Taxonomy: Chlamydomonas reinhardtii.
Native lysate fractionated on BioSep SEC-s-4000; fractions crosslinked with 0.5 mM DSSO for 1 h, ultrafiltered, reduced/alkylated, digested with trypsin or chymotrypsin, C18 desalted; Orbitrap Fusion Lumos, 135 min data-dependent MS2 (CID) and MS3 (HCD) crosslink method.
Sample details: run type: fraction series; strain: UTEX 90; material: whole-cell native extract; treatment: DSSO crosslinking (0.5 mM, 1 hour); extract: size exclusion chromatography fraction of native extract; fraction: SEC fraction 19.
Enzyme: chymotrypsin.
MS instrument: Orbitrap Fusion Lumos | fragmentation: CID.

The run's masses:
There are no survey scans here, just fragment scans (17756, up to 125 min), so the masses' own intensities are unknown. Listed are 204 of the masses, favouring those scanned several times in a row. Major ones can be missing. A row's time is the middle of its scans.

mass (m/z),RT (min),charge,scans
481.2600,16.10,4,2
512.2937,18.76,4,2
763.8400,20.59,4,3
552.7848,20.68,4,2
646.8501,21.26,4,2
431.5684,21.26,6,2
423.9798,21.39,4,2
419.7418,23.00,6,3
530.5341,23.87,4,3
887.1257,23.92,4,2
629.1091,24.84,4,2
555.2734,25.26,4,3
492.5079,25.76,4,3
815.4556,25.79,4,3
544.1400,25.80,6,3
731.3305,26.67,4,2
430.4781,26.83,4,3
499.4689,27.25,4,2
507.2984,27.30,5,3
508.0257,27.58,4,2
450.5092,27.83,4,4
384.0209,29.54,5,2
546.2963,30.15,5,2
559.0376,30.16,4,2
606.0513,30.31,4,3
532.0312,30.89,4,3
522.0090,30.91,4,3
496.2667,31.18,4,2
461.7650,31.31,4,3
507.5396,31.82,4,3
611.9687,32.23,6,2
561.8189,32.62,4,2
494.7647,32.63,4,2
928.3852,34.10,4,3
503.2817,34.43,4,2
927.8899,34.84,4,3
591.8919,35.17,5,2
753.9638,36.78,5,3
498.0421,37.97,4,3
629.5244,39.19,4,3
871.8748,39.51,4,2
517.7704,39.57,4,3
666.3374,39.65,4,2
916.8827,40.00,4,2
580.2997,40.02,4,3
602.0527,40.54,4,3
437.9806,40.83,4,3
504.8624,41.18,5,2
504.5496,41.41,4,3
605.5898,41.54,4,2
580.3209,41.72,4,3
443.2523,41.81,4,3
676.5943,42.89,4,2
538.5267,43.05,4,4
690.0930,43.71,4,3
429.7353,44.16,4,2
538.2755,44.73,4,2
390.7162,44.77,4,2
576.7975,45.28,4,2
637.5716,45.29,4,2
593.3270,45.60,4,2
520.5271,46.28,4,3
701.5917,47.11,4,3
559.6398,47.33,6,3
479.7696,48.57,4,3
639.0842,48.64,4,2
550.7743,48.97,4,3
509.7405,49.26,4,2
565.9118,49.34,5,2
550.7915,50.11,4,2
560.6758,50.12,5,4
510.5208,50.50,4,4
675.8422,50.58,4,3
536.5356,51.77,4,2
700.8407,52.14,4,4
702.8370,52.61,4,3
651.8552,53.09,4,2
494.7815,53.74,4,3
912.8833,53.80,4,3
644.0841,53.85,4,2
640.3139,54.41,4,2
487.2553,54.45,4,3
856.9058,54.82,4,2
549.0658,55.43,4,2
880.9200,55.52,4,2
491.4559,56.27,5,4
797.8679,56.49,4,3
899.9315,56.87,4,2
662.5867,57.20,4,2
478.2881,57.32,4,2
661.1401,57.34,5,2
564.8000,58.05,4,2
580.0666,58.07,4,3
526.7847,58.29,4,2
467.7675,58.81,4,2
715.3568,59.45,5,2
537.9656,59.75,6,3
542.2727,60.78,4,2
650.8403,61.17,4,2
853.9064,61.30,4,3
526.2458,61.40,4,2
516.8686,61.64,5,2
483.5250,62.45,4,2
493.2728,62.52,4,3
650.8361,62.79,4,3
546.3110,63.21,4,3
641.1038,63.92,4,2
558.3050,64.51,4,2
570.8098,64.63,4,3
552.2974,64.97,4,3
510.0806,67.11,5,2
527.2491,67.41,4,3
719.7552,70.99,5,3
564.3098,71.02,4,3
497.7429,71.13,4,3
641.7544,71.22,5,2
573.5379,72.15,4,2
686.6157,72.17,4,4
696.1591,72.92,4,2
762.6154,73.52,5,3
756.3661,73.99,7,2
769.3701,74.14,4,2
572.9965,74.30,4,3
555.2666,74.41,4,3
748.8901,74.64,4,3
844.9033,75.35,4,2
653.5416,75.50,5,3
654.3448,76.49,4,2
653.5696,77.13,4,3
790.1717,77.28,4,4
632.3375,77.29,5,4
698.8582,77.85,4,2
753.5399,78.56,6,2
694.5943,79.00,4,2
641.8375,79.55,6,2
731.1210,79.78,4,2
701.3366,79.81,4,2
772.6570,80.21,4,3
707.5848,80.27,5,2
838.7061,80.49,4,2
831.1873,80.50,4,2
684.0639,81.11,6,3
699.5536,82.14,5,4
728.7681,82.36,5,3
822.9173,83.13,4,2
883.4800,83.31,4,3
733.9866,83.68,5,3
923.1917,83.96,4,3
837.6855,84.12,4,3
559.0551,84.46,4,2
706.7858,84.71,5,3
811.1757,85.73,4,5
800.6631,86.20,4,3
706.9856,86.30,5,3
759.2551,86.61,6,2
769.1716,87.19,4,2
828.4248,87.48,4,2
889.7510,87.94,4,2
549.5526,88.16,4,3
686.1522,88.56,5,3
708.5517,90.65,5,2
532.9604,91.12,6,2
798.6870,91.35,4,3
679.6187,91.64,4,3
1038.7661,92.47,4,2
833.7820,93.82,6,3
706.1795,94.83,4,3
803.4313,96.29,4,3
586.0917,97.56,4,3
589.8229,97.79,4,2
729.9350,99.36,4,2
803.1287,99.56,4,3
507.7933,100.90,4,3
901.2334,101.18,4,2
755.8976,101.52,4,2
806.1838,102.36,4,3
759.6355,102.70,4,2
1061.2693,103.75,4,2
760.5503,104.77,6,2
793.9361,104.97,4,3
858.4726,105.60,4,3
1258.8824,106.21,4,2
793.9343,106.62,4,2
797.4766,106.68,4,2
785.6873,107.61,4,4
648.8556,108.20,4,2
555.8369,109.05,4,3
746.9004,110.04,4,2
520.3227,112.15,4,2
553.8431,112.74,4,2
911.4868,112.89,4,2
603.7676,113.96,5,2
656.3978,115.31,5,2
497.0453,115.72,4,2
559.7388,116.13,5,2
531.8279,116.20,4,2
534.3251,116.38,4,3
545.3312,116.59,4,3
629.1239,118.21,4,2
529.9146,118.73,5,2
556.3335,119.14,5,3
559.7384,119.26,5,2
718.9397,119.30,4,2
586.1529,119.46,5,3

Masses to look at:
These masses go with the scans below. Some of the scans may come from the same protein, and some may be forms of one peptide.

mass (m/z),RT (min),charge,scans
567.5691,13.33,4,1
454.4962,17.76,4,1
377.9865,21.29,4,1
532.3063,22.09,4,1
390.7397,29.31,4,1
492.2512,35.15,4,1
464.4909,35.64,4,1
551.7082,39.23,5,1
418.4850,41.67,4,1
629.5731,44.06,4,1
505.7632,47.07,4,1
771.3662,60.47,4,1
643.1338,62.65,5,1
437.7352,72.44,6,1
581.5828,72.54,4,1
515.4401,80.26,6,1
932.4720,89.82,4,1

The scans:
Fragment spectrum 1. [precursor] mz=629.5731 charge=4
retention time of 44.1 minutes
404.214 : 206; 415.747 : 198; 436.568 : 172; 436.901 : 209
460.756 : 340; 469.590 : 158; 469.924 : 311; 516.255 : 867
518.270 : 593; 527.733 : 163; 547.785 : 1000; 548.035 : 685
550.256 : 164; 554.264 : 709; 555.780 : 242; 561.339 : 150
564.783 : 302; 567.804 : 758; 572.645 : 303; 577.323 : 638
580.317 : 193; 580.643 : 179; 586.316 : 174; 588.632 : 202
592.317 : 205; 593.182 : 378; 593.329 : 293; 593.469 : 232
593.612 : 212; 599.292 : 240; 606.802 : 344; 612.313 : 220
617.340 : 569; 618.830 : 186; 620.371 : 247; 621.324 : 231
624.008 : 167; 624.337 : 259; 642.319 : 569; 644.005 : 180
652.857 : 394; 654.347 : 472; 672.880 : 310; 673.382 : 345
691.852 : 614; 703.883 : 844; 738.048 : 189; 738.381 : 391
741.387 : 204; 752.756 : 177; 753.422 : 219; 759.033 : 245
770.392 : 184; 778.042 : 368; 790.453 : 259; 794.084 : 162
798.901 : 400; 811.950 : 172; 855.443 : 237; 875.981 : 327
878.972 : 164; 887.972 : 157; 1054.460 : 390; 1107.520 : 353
ID: HAQLAAKM(ox)AAAGVAVPAAETAHQPW selected as M+2 [fairly high, 85%]
Peak identities: 703.883 -> b15^2+ | 554.264 -> y10^2+ | 654.347 -> b14^2+ | 738.381 -> b23^3+ M+1 | 1107.520 -> y10 | 469.924 -> b15^3+ M+1 | 436.901 -> b14^3+ M+1 | 592.317 -> b6 | 738.048 -> b23^3+ | 618.830 -> b13^2+ | 770.392 -> b24^3+ | 436.568 -> b14^3+ | 469.590 -> b15^3+ | 887.972 -> b19^2+

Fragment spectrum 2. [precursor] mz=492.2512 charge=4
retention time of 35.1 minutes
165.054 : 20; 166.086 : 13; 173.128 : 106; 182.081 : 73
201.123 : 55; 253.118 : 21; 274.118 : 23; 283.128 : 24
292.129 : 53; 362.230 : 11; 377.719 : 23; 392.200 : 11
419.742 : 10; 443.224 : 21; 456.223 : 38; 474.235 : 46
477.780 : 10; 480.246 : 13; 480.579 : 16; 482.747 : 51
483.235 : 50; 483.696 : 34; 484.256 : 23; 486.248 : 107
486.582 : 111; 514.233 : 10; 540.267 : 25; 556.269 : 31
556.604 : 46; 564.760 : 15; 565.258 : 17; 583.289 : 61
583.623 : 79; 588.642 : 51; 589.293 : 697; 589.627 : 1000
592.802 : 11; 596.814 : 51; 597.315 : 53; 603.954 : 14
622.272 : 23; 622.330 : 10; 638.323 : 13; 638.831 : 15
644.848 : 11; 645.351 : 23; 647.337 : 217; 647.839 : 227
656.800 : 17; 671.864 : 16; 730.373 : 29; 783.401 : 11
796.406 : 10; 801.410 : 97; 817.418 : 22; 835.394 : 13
ID: SLVRPGIDTEDSM(ox)RARF [fairly high, 90%]
Peak identities: 589.627 -> y15^3+ M+1 | 589.293 -> y15^3+ | 173.128 -> a2 | 201.123 -> b2 | 556.604 -> y14^3+ M+1 | 556.269 -> y14^3+ | 622.272 -> y10^2+ | 565.258 -> y9^2+ M+1 | 564.760 -> y9^2+ | 166.086 -> y1 | 362.230 -> b7^2+ | 392.200 -> y6^2+ | 419.742 -> b8^2+ | 514.233 -> y8^2+

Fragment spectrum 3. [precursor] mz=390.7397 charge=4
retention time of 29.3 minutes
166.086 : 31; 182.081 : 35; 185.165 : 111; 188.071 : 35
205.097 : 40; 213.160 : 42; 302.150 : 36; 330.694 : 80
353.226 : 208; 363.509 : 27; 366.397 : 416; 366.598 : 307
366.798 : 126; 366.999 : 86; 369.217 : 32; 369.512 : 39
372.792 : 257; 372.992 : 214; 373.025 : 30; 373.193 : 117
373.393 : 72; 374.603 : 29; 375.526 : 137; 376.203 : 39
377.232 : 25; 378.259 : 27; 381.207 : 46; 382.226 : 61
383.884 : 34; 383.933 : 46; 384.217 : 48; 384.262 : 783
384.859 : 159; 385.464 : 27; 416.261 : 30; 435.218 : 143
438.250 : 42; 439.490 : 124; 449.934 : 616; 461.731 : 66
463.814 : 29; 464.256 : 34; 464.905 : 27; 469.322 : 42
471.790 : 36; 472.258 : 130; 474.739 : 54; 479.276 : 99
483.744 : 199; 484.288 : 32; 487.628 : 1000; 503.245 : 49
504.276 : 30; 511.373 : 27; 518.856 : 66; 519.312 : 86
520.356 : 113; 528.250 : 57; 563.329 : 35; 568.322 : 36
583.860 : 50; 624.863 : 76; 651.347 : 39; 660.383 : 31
ID: VIVLKEKPEKTLY [high, 98%]
Peak identities: 487.628 -> y12^3+ | 449.934 -> y11^3+ | 185.165 -> a2 | 624.863 -> y10^2+ | 213.160 -> b2 | 568.322 -> y9^2+ | 182.081 -> y1 | 504.276 -> y8^2+

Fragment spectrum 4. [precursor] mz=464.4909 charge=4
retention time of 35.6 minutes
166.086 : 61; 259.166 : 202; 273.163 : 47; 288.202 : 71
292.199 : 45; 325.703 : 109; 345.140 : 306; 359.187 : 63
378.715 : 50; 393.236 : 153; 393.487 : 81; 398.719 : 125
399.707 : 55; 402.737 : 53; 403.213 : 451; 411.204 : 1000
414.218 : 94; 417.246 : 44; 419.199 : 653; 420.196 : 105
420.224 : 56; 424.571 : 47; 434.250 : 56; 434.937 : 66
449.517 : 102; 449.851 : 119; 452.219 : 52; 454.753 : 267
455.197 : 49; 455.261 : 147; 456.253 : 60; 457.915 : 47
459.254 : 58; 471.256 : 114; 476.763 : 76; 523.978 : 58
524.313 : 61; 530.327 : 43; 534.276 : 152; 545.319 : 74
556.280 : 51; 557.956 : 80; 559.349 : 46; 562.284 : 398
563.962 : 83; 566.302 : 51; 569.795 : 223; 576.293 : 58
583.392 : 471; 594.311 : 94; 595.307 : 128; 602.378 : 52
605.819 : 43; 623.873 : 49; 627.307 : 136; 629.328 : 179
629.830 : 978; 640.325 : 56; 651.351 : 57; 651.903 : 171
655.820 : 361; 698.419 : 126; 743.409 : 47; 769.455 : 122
ID: AVRAFGDADATRKATSAF [high, 99%]
Peak identities: 562.284 -> y16^3+ | 655.820 -> y13^2+ | 569.795 -> y11^2+ | 534.276 -> y10^2+ | 627.307 -> y12^2+ | 595.307 -> y17^3+ | 563.962 -> b17^3+ | 476.763 -> y9^2+ | 545.319 -> b5 | 359.187 -> b7^2+ | 166.086 -> y1 | 452.219 -> b9^2+ | 273.163 -> b5^2+

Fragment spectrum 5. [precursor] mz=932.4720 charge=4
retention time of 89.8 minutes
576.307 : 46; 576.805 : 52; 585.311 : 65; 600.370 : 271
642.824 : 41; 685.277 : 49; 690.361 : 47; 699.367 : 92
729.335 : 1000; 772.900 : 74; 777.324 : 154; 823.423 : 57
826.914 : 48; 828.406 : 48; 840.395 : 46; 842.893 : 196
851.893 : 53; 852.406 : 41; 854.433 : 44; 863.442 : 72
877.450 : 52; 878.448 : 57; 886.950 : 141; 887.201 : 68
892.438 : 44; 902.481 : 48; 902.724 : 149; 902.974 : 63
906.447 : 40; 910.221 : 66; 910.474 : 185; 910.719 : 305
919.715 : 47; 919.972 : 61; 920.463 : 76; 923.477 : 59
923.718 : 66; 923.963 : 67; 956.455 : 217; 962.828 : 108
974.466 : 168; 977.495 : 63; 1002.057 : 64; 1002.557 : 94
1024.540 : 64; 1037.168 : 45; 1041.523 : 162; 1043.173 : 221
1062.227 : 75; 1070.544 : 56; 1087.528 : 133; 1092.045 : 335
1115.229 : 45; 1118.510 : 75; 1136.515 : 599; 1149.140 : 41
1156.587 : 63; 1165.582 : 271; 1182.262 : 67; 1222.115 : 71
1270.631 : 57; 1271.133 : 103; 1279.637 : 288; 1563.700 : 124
ID: KVATTVPGDNSVDLFTQDLGVVVIM(ox)DESGKEVKGY [fairly high, 90%]
Peak identities: 1092.045 -> y20^2+ | 1279.637 -> y23^2+ | 1165.582 -> y21^2+ | 600.370 -> b6 | 1043.173 -> y29^3+ | 1041.523 -> y19^2+ | 1271.133 -> y23-NH3^2+ | 699.367 -> b14^2+ | 772.900 -> b15^2+ | 863.442 -> y16^2+ | 1222.115 -> y22^2+ | 585.311 -> b12^2+ | 977.495 -> y18^2+ | 919.972 -> y17^2+ | 823.423 -> b16^2+ | 1270.631 -> y23-H2O^2+ | 878.448 -> b17-H2O^2+ | 1070.544 -> b11 | 576.805 -> b12-H2O^2+ M+1 | 690.361 -> b14-H2O^2+ | 576.307 -> b12-H2O^2+ | 854.433 -> y16-H2O^2+ | 642.824 -> b13^2+

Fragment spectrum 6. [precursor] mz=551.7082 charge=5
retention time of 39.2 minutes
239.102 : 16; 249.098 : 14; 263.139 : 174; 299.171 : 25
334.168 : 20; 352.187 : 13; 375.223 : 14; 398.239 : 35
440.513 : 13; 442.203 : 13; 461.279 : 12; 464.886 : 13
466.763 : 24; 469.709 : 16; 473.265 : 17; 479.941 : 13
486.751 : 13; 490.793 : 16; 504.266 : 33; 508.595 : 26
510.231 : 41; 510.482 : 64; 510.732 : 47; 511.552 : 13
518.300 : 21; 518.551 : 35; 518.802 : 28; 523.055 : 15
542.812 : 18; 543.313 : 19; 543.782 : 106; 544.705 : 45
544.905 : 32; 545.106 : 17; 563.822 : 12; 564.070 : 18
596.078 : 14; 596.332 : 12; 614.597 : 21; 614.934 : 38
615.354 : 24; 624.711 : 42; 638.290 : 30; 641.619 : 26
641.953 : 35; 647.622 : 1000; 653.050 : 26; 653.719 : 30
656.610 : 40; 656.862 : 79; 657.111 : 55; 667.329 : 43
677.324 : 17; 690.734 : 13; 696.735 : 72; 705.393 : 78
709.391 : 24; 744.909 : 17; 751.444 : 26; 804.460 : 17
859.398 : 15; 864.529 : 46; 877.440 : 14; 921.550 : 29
ID: VTNIRTRKGLKPEPAPLSEYEDKL [low, 60%]
Peak identities: 696.735 -> b19^3+ | 667.329 -> y5 | 624.711 -> b17^3+ | 504.266 -> y4 | 653.719 -> b18^3+ | 334.168 -> y5^2+ | 375.223 -> y3 | 442.203 -> y7^2+

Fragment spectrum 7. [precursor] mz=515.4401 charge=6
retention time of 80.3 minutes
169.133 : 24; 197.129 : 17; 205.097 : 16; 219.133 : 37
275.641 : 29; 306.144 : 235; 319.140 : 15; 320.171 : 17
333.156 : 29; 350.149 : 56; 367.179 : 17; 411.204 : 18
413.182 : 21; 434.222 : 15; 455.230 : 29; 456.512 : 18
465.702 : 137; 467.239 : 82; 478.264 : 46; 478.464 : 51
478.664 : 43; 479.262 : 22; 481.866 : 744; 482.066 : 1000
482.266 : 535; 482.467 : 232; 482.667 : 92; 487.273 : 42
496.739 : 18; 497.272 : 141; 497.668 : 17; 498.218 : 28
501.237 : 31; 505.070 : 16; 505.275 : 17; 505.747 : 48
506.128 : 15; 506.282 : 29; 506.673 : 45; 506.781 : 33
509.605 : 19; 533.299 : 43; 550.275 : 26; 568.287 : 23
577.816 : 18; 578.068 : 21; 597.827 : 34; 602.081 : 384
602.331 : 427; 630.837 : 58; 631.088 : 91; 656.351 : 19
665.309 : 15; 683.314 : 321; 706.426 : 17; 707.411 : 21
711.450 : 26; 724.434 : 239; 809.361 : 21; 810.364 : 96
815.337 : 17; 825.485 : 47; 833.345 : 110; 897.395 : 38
ID: RYFTDPAERESVKKSIDAFVKSVTGEK [low, 60%]
Peak identities: 683.314 -> b5 | 467.239 -> b3 | 275.641 -> b4-H2O^2+ | 333.156 -> b5-H2O^2+ | 550.275 -> b4-H2O | 568.287 -> b4 | 320.171 -> b2 | 665.309 -> b5-H2O | 434.222 -> y4

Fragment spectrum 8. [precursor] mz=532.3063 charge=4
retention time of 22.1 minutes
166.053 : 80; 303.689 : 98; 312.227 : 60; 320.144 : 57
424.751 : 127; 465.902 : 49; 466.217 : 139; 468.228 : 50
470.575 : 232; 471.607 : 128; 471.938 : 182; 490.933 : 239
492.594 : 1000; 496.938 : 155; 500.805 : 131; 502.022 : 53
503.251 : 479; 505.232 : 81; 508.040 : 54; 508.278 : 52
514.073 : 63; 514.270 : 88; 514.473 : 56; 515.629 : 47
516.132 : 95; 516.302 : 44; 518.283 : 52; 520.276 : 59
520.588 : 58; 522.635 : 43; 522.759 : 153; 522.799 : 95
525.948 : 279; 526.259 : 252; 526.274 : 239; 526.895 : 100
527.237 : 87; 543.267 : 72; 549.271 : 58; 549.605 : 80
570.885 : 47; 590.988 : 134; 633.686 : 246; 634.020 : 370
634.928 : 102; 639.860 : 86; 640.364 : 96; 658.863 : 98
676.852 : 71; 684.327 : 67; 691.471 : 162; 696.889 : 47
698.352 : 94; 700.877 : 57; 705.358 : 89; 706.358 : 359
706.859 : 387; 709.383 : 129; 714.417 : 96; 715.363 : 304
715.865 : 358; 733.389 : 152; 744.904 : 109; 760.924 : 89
ID: VKKSVGDLHKADLEGKRVF [very low, 35%]
Peak identities: 634.020 -> y17^3+ M+1 | 633.686 -> y17^3+ | 471.938 -> y12^3+ M+1 | 590.988 -> y16^3+ | 471.607 -> y12^3+ | 424.751 -> y7^2+ | 303.689 -> y5^2+ | 640.364 -> b12^2+ M+1 | 714.417 -> b7 | 760.924 -> b14^2+ | 639.860 -> b12^2+

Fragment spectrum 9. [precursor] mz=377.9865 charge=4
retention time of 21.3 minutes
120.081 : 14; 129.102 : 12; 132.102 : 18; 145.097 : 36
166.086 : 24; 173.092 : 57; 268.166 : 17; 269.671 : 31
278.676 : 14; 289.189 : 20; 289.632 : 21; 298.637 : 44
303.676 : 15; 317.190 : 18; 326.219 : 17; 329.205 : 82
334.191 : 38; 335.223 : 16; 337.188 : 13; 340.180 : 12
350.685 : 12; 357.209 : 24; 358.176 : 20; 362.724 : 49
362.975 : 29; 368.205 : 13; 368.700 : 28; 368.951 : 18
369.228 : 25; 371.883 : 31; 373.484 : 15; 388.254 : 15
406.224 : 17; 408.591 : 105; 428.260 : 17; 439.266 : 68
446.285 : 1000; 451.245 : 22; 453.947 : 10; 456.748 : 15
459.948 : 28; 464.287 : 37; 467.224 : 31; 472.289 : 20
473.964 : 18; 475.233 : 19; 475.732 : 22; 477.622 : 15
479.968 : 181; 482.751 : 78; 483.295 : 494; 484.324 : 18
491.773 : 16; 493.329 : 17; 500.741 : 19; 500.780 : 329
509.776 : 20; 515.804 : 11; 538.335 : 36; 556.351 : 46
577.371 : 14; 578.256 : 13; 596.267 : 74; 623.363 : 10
ID: ATIARLAKQPAQKL [high, 99%]
Peak identities: 446.285 -> y12^3+ | 479.968 -> y13^3+ | 408.591 -> y11^3+ | 173.092 -> b2 | 334.191 -> y6-NH3^2+ | 145.097 -> a2 | 459.948 -> b13^3+ | 357.209 -> b4 | 132.102 -> y1 | 268.166 -> b3-H2O | 373.484 -> precursor-H2O^4+ | 388.254 -> y3 | 278.676 -> y5^2+

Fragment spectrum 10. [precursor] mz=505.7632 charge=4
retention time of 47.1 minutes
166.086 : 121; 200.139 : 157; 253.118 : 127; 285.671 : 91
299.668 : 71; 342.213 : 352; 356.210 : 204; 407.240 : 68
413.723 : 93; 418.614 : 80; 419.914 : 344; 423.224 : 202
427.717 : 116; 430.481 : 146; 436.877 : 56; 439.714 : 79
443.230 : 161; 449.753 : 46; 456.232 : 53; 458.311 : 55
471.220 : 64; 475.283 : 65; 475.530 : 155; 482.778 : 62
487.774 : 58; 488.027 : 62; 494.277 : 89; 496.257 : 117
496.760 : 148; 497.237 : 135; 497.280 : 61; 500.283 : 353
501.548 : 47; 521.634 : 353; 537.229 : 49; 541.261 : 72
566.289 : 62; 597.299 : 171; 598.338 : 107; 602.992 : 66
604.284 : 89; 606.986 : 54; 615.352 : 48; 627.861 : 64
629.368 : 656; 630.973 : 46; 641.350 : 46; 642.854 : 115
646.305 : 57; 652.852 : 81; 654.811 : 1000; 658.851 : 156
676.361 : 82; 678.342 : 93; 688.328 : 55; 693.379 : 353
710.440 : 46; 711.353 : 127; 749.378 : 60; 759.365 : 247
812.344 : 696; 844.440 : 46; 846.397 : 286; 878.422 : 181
ID: AERQLLDGDAVERDRLY selected as M+1 [fairly high, 90%]
Peak identities: 654.811 -> y11^2+ | 356.210 -> b6^2+ | 597.299 -> y10^2+ | 711.353 -> y12^2+ | 413.723 -> b7^2+ | 299.668 -> b5^2+ | 566.289 -> y4 | 436.877 -> y11^3+ | 606.986 -> y15^3+

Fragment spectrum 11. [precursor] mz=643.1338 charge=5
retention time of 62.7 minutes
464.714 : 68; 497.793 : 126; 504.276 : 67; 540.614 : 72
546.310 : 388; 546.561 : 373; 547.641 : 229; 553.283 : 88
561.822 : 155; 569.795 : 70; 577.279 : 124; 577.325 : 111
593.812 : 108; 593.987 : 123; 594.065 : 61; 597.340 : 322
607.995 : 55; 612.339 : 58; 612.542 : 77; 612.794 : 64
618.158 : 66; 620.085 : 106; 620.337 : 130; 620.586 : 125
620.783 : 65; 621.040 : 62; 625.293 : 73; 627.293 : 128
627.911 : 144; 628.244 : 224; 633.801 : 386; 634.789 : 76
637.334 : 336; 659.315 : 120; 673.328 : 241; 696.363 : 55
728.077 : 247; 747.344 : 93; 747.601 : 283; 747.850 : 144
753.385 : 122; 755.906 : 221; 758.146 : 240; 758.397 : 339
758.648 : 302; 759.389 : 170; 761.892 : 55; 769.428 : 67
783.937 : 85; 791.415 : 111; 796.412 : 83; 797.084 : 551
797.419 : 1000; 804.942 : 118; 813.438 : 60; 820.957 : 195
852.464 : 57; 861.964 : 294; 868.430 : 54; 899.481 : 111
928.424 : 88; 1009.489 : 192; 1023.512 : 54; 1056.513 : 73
ID: TRRVGDLPVQAPGEDLDFRGALHRDGTVY selected as M+1 [low, 60%]
Peak identities: 597.340 -> b11^2+ | 673.328 -> y18^3+ | 1009.489 -> y18^2+ | 561.822 -> b10^2+ | 497.793 -> b9^2+ | 796.412 -> b15^2+ | 540.614 -> y14^3+ | 696.363 -> y12^2+

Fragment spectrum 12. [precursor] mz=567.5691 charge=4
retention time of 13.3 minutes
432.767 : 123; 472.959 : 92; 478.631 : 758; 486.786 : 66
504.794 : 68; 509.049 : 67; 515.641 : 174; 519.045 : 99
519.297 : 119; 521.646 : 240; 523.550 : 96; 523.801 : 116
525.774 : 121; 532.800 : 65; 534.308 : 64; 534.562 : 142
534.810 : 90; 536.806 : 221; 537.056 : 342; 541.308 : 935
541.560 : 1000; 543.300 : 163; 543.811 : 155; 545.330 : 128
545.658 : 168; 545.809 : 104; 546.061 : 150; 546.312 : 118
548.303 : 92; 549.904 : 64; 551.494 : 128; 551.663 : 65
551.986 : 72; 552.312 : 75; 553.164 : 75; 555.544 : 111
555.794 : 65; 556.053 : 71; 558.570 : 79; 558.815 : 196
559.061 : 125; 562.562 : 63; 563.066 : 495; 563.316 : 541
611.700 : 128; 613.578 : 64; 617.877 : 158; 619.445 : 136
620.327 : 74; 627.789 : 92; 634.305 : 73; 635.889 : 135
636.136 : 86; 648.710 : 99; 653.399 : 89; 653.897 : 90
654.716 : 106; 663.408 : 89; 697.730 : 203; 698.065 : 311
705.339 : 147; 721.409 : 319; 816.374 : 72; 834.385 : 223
ID: NVRQVGPRAKKAKEAAKEEAS [fairly high, 90%]
Peak identities: 478.631 -> b13^3+ | 563.316 -> precursor-NH3^4+ | 563.066 -> precursor-H2O^4+ | 721.409 -> b20^3+ | 698.065 -> b19^3+ M+1 | 521.646 -> b14^3+ | 834.385 -> y8 | 697.730 -> b19^3+ | 617.877 -> b11^2+ | 705.339 -> y7 | 611.700 -> b17^3+ | 545.330 -> b15^3+ | 654.716 -> b18^3+ | 653.897 -> b12^2+ M+1 | 653.399 -> b12^2+ | 634.305 -> y6 | 816.374 -> y8-H2O

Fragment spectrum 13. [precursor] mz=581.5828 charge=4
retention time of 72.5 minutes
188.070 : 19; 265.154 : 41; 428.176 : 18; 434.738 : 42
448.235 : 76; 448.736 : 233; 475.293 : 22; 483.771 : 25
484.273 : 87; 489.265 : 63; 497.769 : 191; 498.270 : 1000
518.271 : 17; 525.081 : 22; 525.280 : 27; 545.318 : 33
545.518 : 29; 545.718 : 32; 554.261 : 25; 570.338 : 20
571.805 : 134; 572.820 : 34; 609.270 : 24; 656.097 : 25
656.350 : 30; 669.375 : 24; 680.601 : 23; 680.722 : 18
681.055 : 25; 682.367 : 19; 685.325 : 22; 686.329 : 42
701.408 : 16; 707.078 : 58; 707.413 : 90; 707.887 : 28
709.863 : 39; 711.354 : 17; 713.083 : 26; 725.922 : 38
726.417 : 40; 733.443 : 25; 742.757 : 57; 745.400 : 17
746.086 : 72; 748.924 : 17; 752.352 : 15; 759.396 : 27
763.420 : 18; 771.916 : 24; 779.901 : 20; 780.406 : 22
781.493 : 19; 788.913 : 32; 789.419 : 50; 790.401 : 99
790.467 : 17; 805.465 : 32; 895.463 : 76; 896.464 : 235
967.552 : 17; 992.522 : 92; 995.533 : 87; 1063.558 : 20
ID: PSVKLQKQAEEVLKQVQGKW [fairly high, 90%]
Peak identities: 707.413 -> b19^3+ M+1 | 707.078 -> b19^3+ | 742.757 -> y19^3+ | 725.922 -> b13^2+ | 707.887 -> y12^2+ | 681.055 -> y17^3+ M+1 | 669.375 -> b12^2+ | 771.916 -> y13^2+ | 781.493 -> b7 | 680.722 -> y17^3+ | 967.552 -> b17^2+ | 518.271 -> y4 | 745.400 -> y6

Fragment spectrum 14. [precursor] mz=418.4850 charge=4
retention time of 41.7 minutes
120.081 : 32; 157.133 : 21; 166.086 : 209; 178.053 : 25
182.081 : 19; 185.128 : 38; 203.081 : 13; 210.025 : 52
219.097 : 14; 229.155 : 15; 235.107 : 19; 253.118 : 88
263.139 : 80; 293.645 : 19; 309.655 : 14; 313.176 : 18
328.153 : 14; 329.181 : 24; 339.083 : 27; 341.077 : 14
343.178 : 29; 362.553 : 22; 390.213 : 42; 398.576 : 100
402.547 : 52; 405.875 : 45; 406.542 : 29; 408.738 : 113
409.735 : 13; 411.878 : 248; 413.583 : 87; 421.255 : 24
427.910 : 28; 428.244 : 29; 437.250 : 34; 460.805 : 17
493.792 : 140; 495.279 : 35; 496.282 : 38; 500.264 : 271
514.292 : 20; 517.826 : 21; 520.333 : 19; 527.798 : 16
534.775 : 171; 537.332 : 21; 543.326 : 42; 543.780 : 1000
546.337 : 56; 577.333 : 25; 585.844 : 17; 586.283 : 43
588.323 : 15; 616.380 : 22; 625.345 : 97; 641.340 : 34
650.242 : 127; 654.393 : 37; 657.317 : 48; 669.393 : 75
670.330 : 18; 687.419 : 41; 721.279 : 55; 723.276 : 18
ID: KQAEEVLKQVQGKW [fairly high, 90%]
Peak identities: 500.264 -> y4-H2O | 493.792 -> y8^2+ | 586.283 -> b5 | 543.326 -> y9^2+ | 390.213 -> y3 | 437.250 -> y7^2+ | 120.081 -> b2-H2O^2+ | 428.244 -> b11^3+ M+1 | 343.178 -> b6^2+ | 427.910 -> b11^3+ | 577.333 -> b10^2+ | 362.553 -> y9^3+ | 293.645 -> b5^2+ | 527.798 -> b9^2+

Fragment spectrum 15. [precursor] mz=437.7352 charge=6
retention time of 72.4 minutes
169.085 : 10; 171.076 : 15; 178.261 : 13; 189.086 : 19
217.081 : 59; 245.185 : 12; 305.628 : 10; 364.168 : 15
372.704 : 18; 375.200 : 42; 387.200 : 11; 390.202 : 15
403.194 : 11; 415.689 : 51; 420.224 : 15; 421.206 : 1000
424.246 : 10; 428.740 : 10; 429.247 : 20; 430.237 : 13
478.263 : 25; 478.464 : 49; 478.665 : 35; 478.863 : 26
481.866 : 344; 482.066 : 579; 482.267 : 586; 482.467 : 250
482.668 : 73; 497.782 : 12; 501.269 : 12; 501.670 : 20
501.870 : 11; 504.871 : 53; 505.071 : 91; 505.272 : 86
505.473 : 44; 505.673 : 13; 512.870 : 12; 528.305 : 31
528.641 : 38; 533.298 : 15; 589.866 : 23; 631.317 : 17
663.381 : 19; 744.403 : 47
ID: TDPAERESVKKSIDAFVKSVTGEK [low, 60%]
Peak identities: 217.081 -> b2 | 189.086 -> a2 | 533.298 -> y5 | 497.782 -> y9^2+ | 424.246 -> y8^2+

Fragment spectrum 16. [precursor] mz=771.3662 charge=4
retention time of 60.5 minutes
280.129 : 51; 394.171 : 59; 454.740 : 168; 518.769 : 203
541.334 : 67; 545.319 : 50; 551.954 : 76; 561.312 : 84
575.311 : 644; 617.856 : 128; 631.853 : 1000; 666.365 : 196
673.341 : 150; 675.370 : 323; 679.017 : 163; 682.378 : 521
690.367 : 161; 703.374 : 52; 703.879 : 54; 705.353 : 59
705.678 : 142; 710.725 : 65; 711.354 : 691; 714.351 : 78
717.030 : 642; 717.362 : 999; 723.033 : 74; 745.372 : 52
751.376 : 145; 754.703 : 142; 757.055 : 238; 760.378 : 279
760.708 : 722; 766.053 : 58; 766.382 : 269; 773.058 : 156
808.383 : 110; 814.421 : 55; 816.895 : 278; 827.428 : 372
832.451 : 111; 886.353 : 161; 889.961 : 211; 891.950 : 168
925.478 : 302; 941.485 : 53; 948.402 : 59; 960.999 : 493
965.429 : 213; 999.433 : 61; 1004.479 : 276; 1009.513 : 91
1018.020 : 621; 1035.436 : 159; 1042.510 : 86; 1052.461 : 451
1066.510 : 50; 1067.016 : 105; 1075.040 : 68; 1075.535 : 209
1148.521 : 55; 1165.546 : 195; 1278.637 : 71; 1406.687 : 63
ID: (ac)-ADGREEGEIDSVEPDFSKKHPLENRW [fairly high, 90%]
Peak identities: 717.362 -> y5 | 827.428 -> y13^2+ | 891.950 -> y14^2+ | 886.353 -> b8 | 1042.510 -> y17^2+ | 714.351 -> y24^4+ | 551.954 -> y13^3+ | 999.433 -> b9 | 814.421 -> y6 | 941.485 -> y15^2+

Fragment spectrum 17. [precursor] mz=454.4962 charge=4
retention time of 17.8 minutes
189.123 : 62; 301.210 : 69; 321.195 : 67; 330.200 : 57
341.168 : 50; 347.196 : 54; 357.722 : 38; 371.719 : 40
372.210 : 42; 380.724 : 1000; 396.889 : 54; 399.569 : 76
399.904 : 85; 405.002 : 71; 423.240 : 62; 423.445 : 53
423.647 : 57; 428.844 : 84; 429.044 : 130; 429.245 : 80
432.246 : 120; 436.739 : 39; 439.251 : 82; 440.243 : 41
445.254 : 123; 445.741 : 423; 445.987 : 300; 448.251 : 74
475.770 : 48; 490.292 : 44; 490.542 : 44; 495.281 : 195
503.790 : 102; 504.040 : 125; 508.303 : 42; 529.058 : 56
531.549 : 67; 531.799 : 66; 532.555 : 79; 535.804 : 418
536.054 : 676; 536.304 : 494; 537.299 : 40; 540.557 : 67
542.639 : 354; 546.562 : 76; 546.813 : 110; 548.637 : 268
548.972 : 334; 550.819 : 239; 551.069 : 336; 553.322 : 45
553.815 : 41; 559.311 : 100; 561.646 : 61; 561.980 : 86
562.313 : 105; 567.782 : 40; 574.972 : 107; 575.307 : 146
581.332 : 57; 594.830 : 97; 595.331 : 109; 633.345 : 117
ID: GNGRLEAQC(cam)IDGKKRL [low, 60%]
Peak identities: 548.972 -> y14^3+ M+1 | 548.637 -> y14^3+ | 495.281 -> y8^2+ | 595.331 -> y10^2+ M+1 | 559.311 -> y9^2+ | 594.830 -> y10^2+ | 301.210 -> y5^2+ | 396.889 -> y10^3+ | 341.168 -> b7-NH3^2+ | 440.243 -> y15^4+

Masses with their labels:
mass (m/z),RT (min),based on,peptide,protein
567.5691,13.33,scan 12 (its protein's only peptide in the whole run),NVRQVGPRAKKAKEAAKEEAS,60S ribosomal protein L13 (A8IUV7) (rests on one peptide)
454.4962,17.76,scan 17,GNGRLEAQC(cam)IDGKKRL (uncertain),"Uncharacterized protein (A8I4H4), if the peptide is right"
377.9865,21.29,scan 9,ATIARLAKQPAQKL,Uncharacterized protein (A8HVP7)
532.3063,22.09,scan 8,VKKSVGDLHKADLEGKRVF (only a guess),"Phosphoglycerate kinase, chloroplastic (P41758), if the peptide is right"
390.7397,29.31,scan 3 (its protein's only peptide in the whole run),VIVLKEKPEKTLY,rps18 (rests on one peptide)
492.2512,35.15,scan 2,SLVRPGIDTEDSM(ox)RARF,Cpx1
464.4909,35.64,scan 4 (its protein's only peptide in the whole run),AVRAFGDADATRKATSAF,Guanylate kinase 1 (A0A2K3DEF1) (rests on one peptide)
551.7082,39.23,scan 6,VTNIRTRKGLKPEPAPLSEYEDKL (uncertain),"Elongation factor Tu, chloroplastic (A8JHX9), if the peptide is right"
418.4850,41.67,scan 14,KQAEEVLKQVQGKW,Cyanobacterial aminoacyl-tRNA synthetase CAAD domain-containing protein (A8IAW5)
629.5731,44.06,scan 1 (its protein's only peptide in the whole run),HAQLAAKM(ox)AAAGVAVPAAETAHQPW selected as M+2,Uncharacterized protein (A8IZR3) (rests on one peptide)
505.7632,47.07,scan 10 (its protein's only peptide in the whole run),AERQLLDGDAVERDRLY selected as M+1,Nucleoporin NSP1-like C-terminal domain-containing protein (A0A2K3CV99) (rests on one peptide)
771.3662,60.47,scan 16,(ac)-ADGREEGEIDSVEPDFSKKHPLENRW,eIF-4F 25 kDa subunit (A8IXR5)
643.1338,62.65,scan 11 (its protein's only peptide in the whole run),TRRVGDLPVQAPGEDLDFRGALHRDGTVY selected as M+1 (uncertain),"HDS, if the peptide is right (rests on one peptide)"
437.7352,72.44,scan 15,TDPAERESVKKSIDAFVKSVTGEK (uncertain),"Cyanobacterial aminoacyl-tRNA synthetase CAAD domain-containing protein (A8IAW5), if the peptide is right"
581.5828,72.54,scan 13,PSVKLQKQAEEVLKQVQGKW,Cyanobacterial aminoacyl-tRNA synthetase CAAD domain-containing protein (A8IAW5)
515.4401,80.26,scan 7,RYFTDPAERESVKKSIDAFVKSVTGEK (uncertain),"Cyanobacterial aminoacyl-tRNA synthetase CAAD domain-containing protein (A8IAW5), if the peptide is right"
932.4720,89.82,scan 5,KVATTVPGDNSVDLFTQDLGVVVIM(ox)DESGKEVKGY,Uncharacterized protein (A0A2K3DGU2)

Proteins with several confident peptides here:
- Scans 13 and 14: 2 peptides of Cyanobacterial aminoacyl-tRNA synthetase CAAD domain-containing protein (CHLRE_10g433950v5, A8IAW5). These scans cover residues 50-69 of its 151 residues. Scans 7 and 15 may belong here too.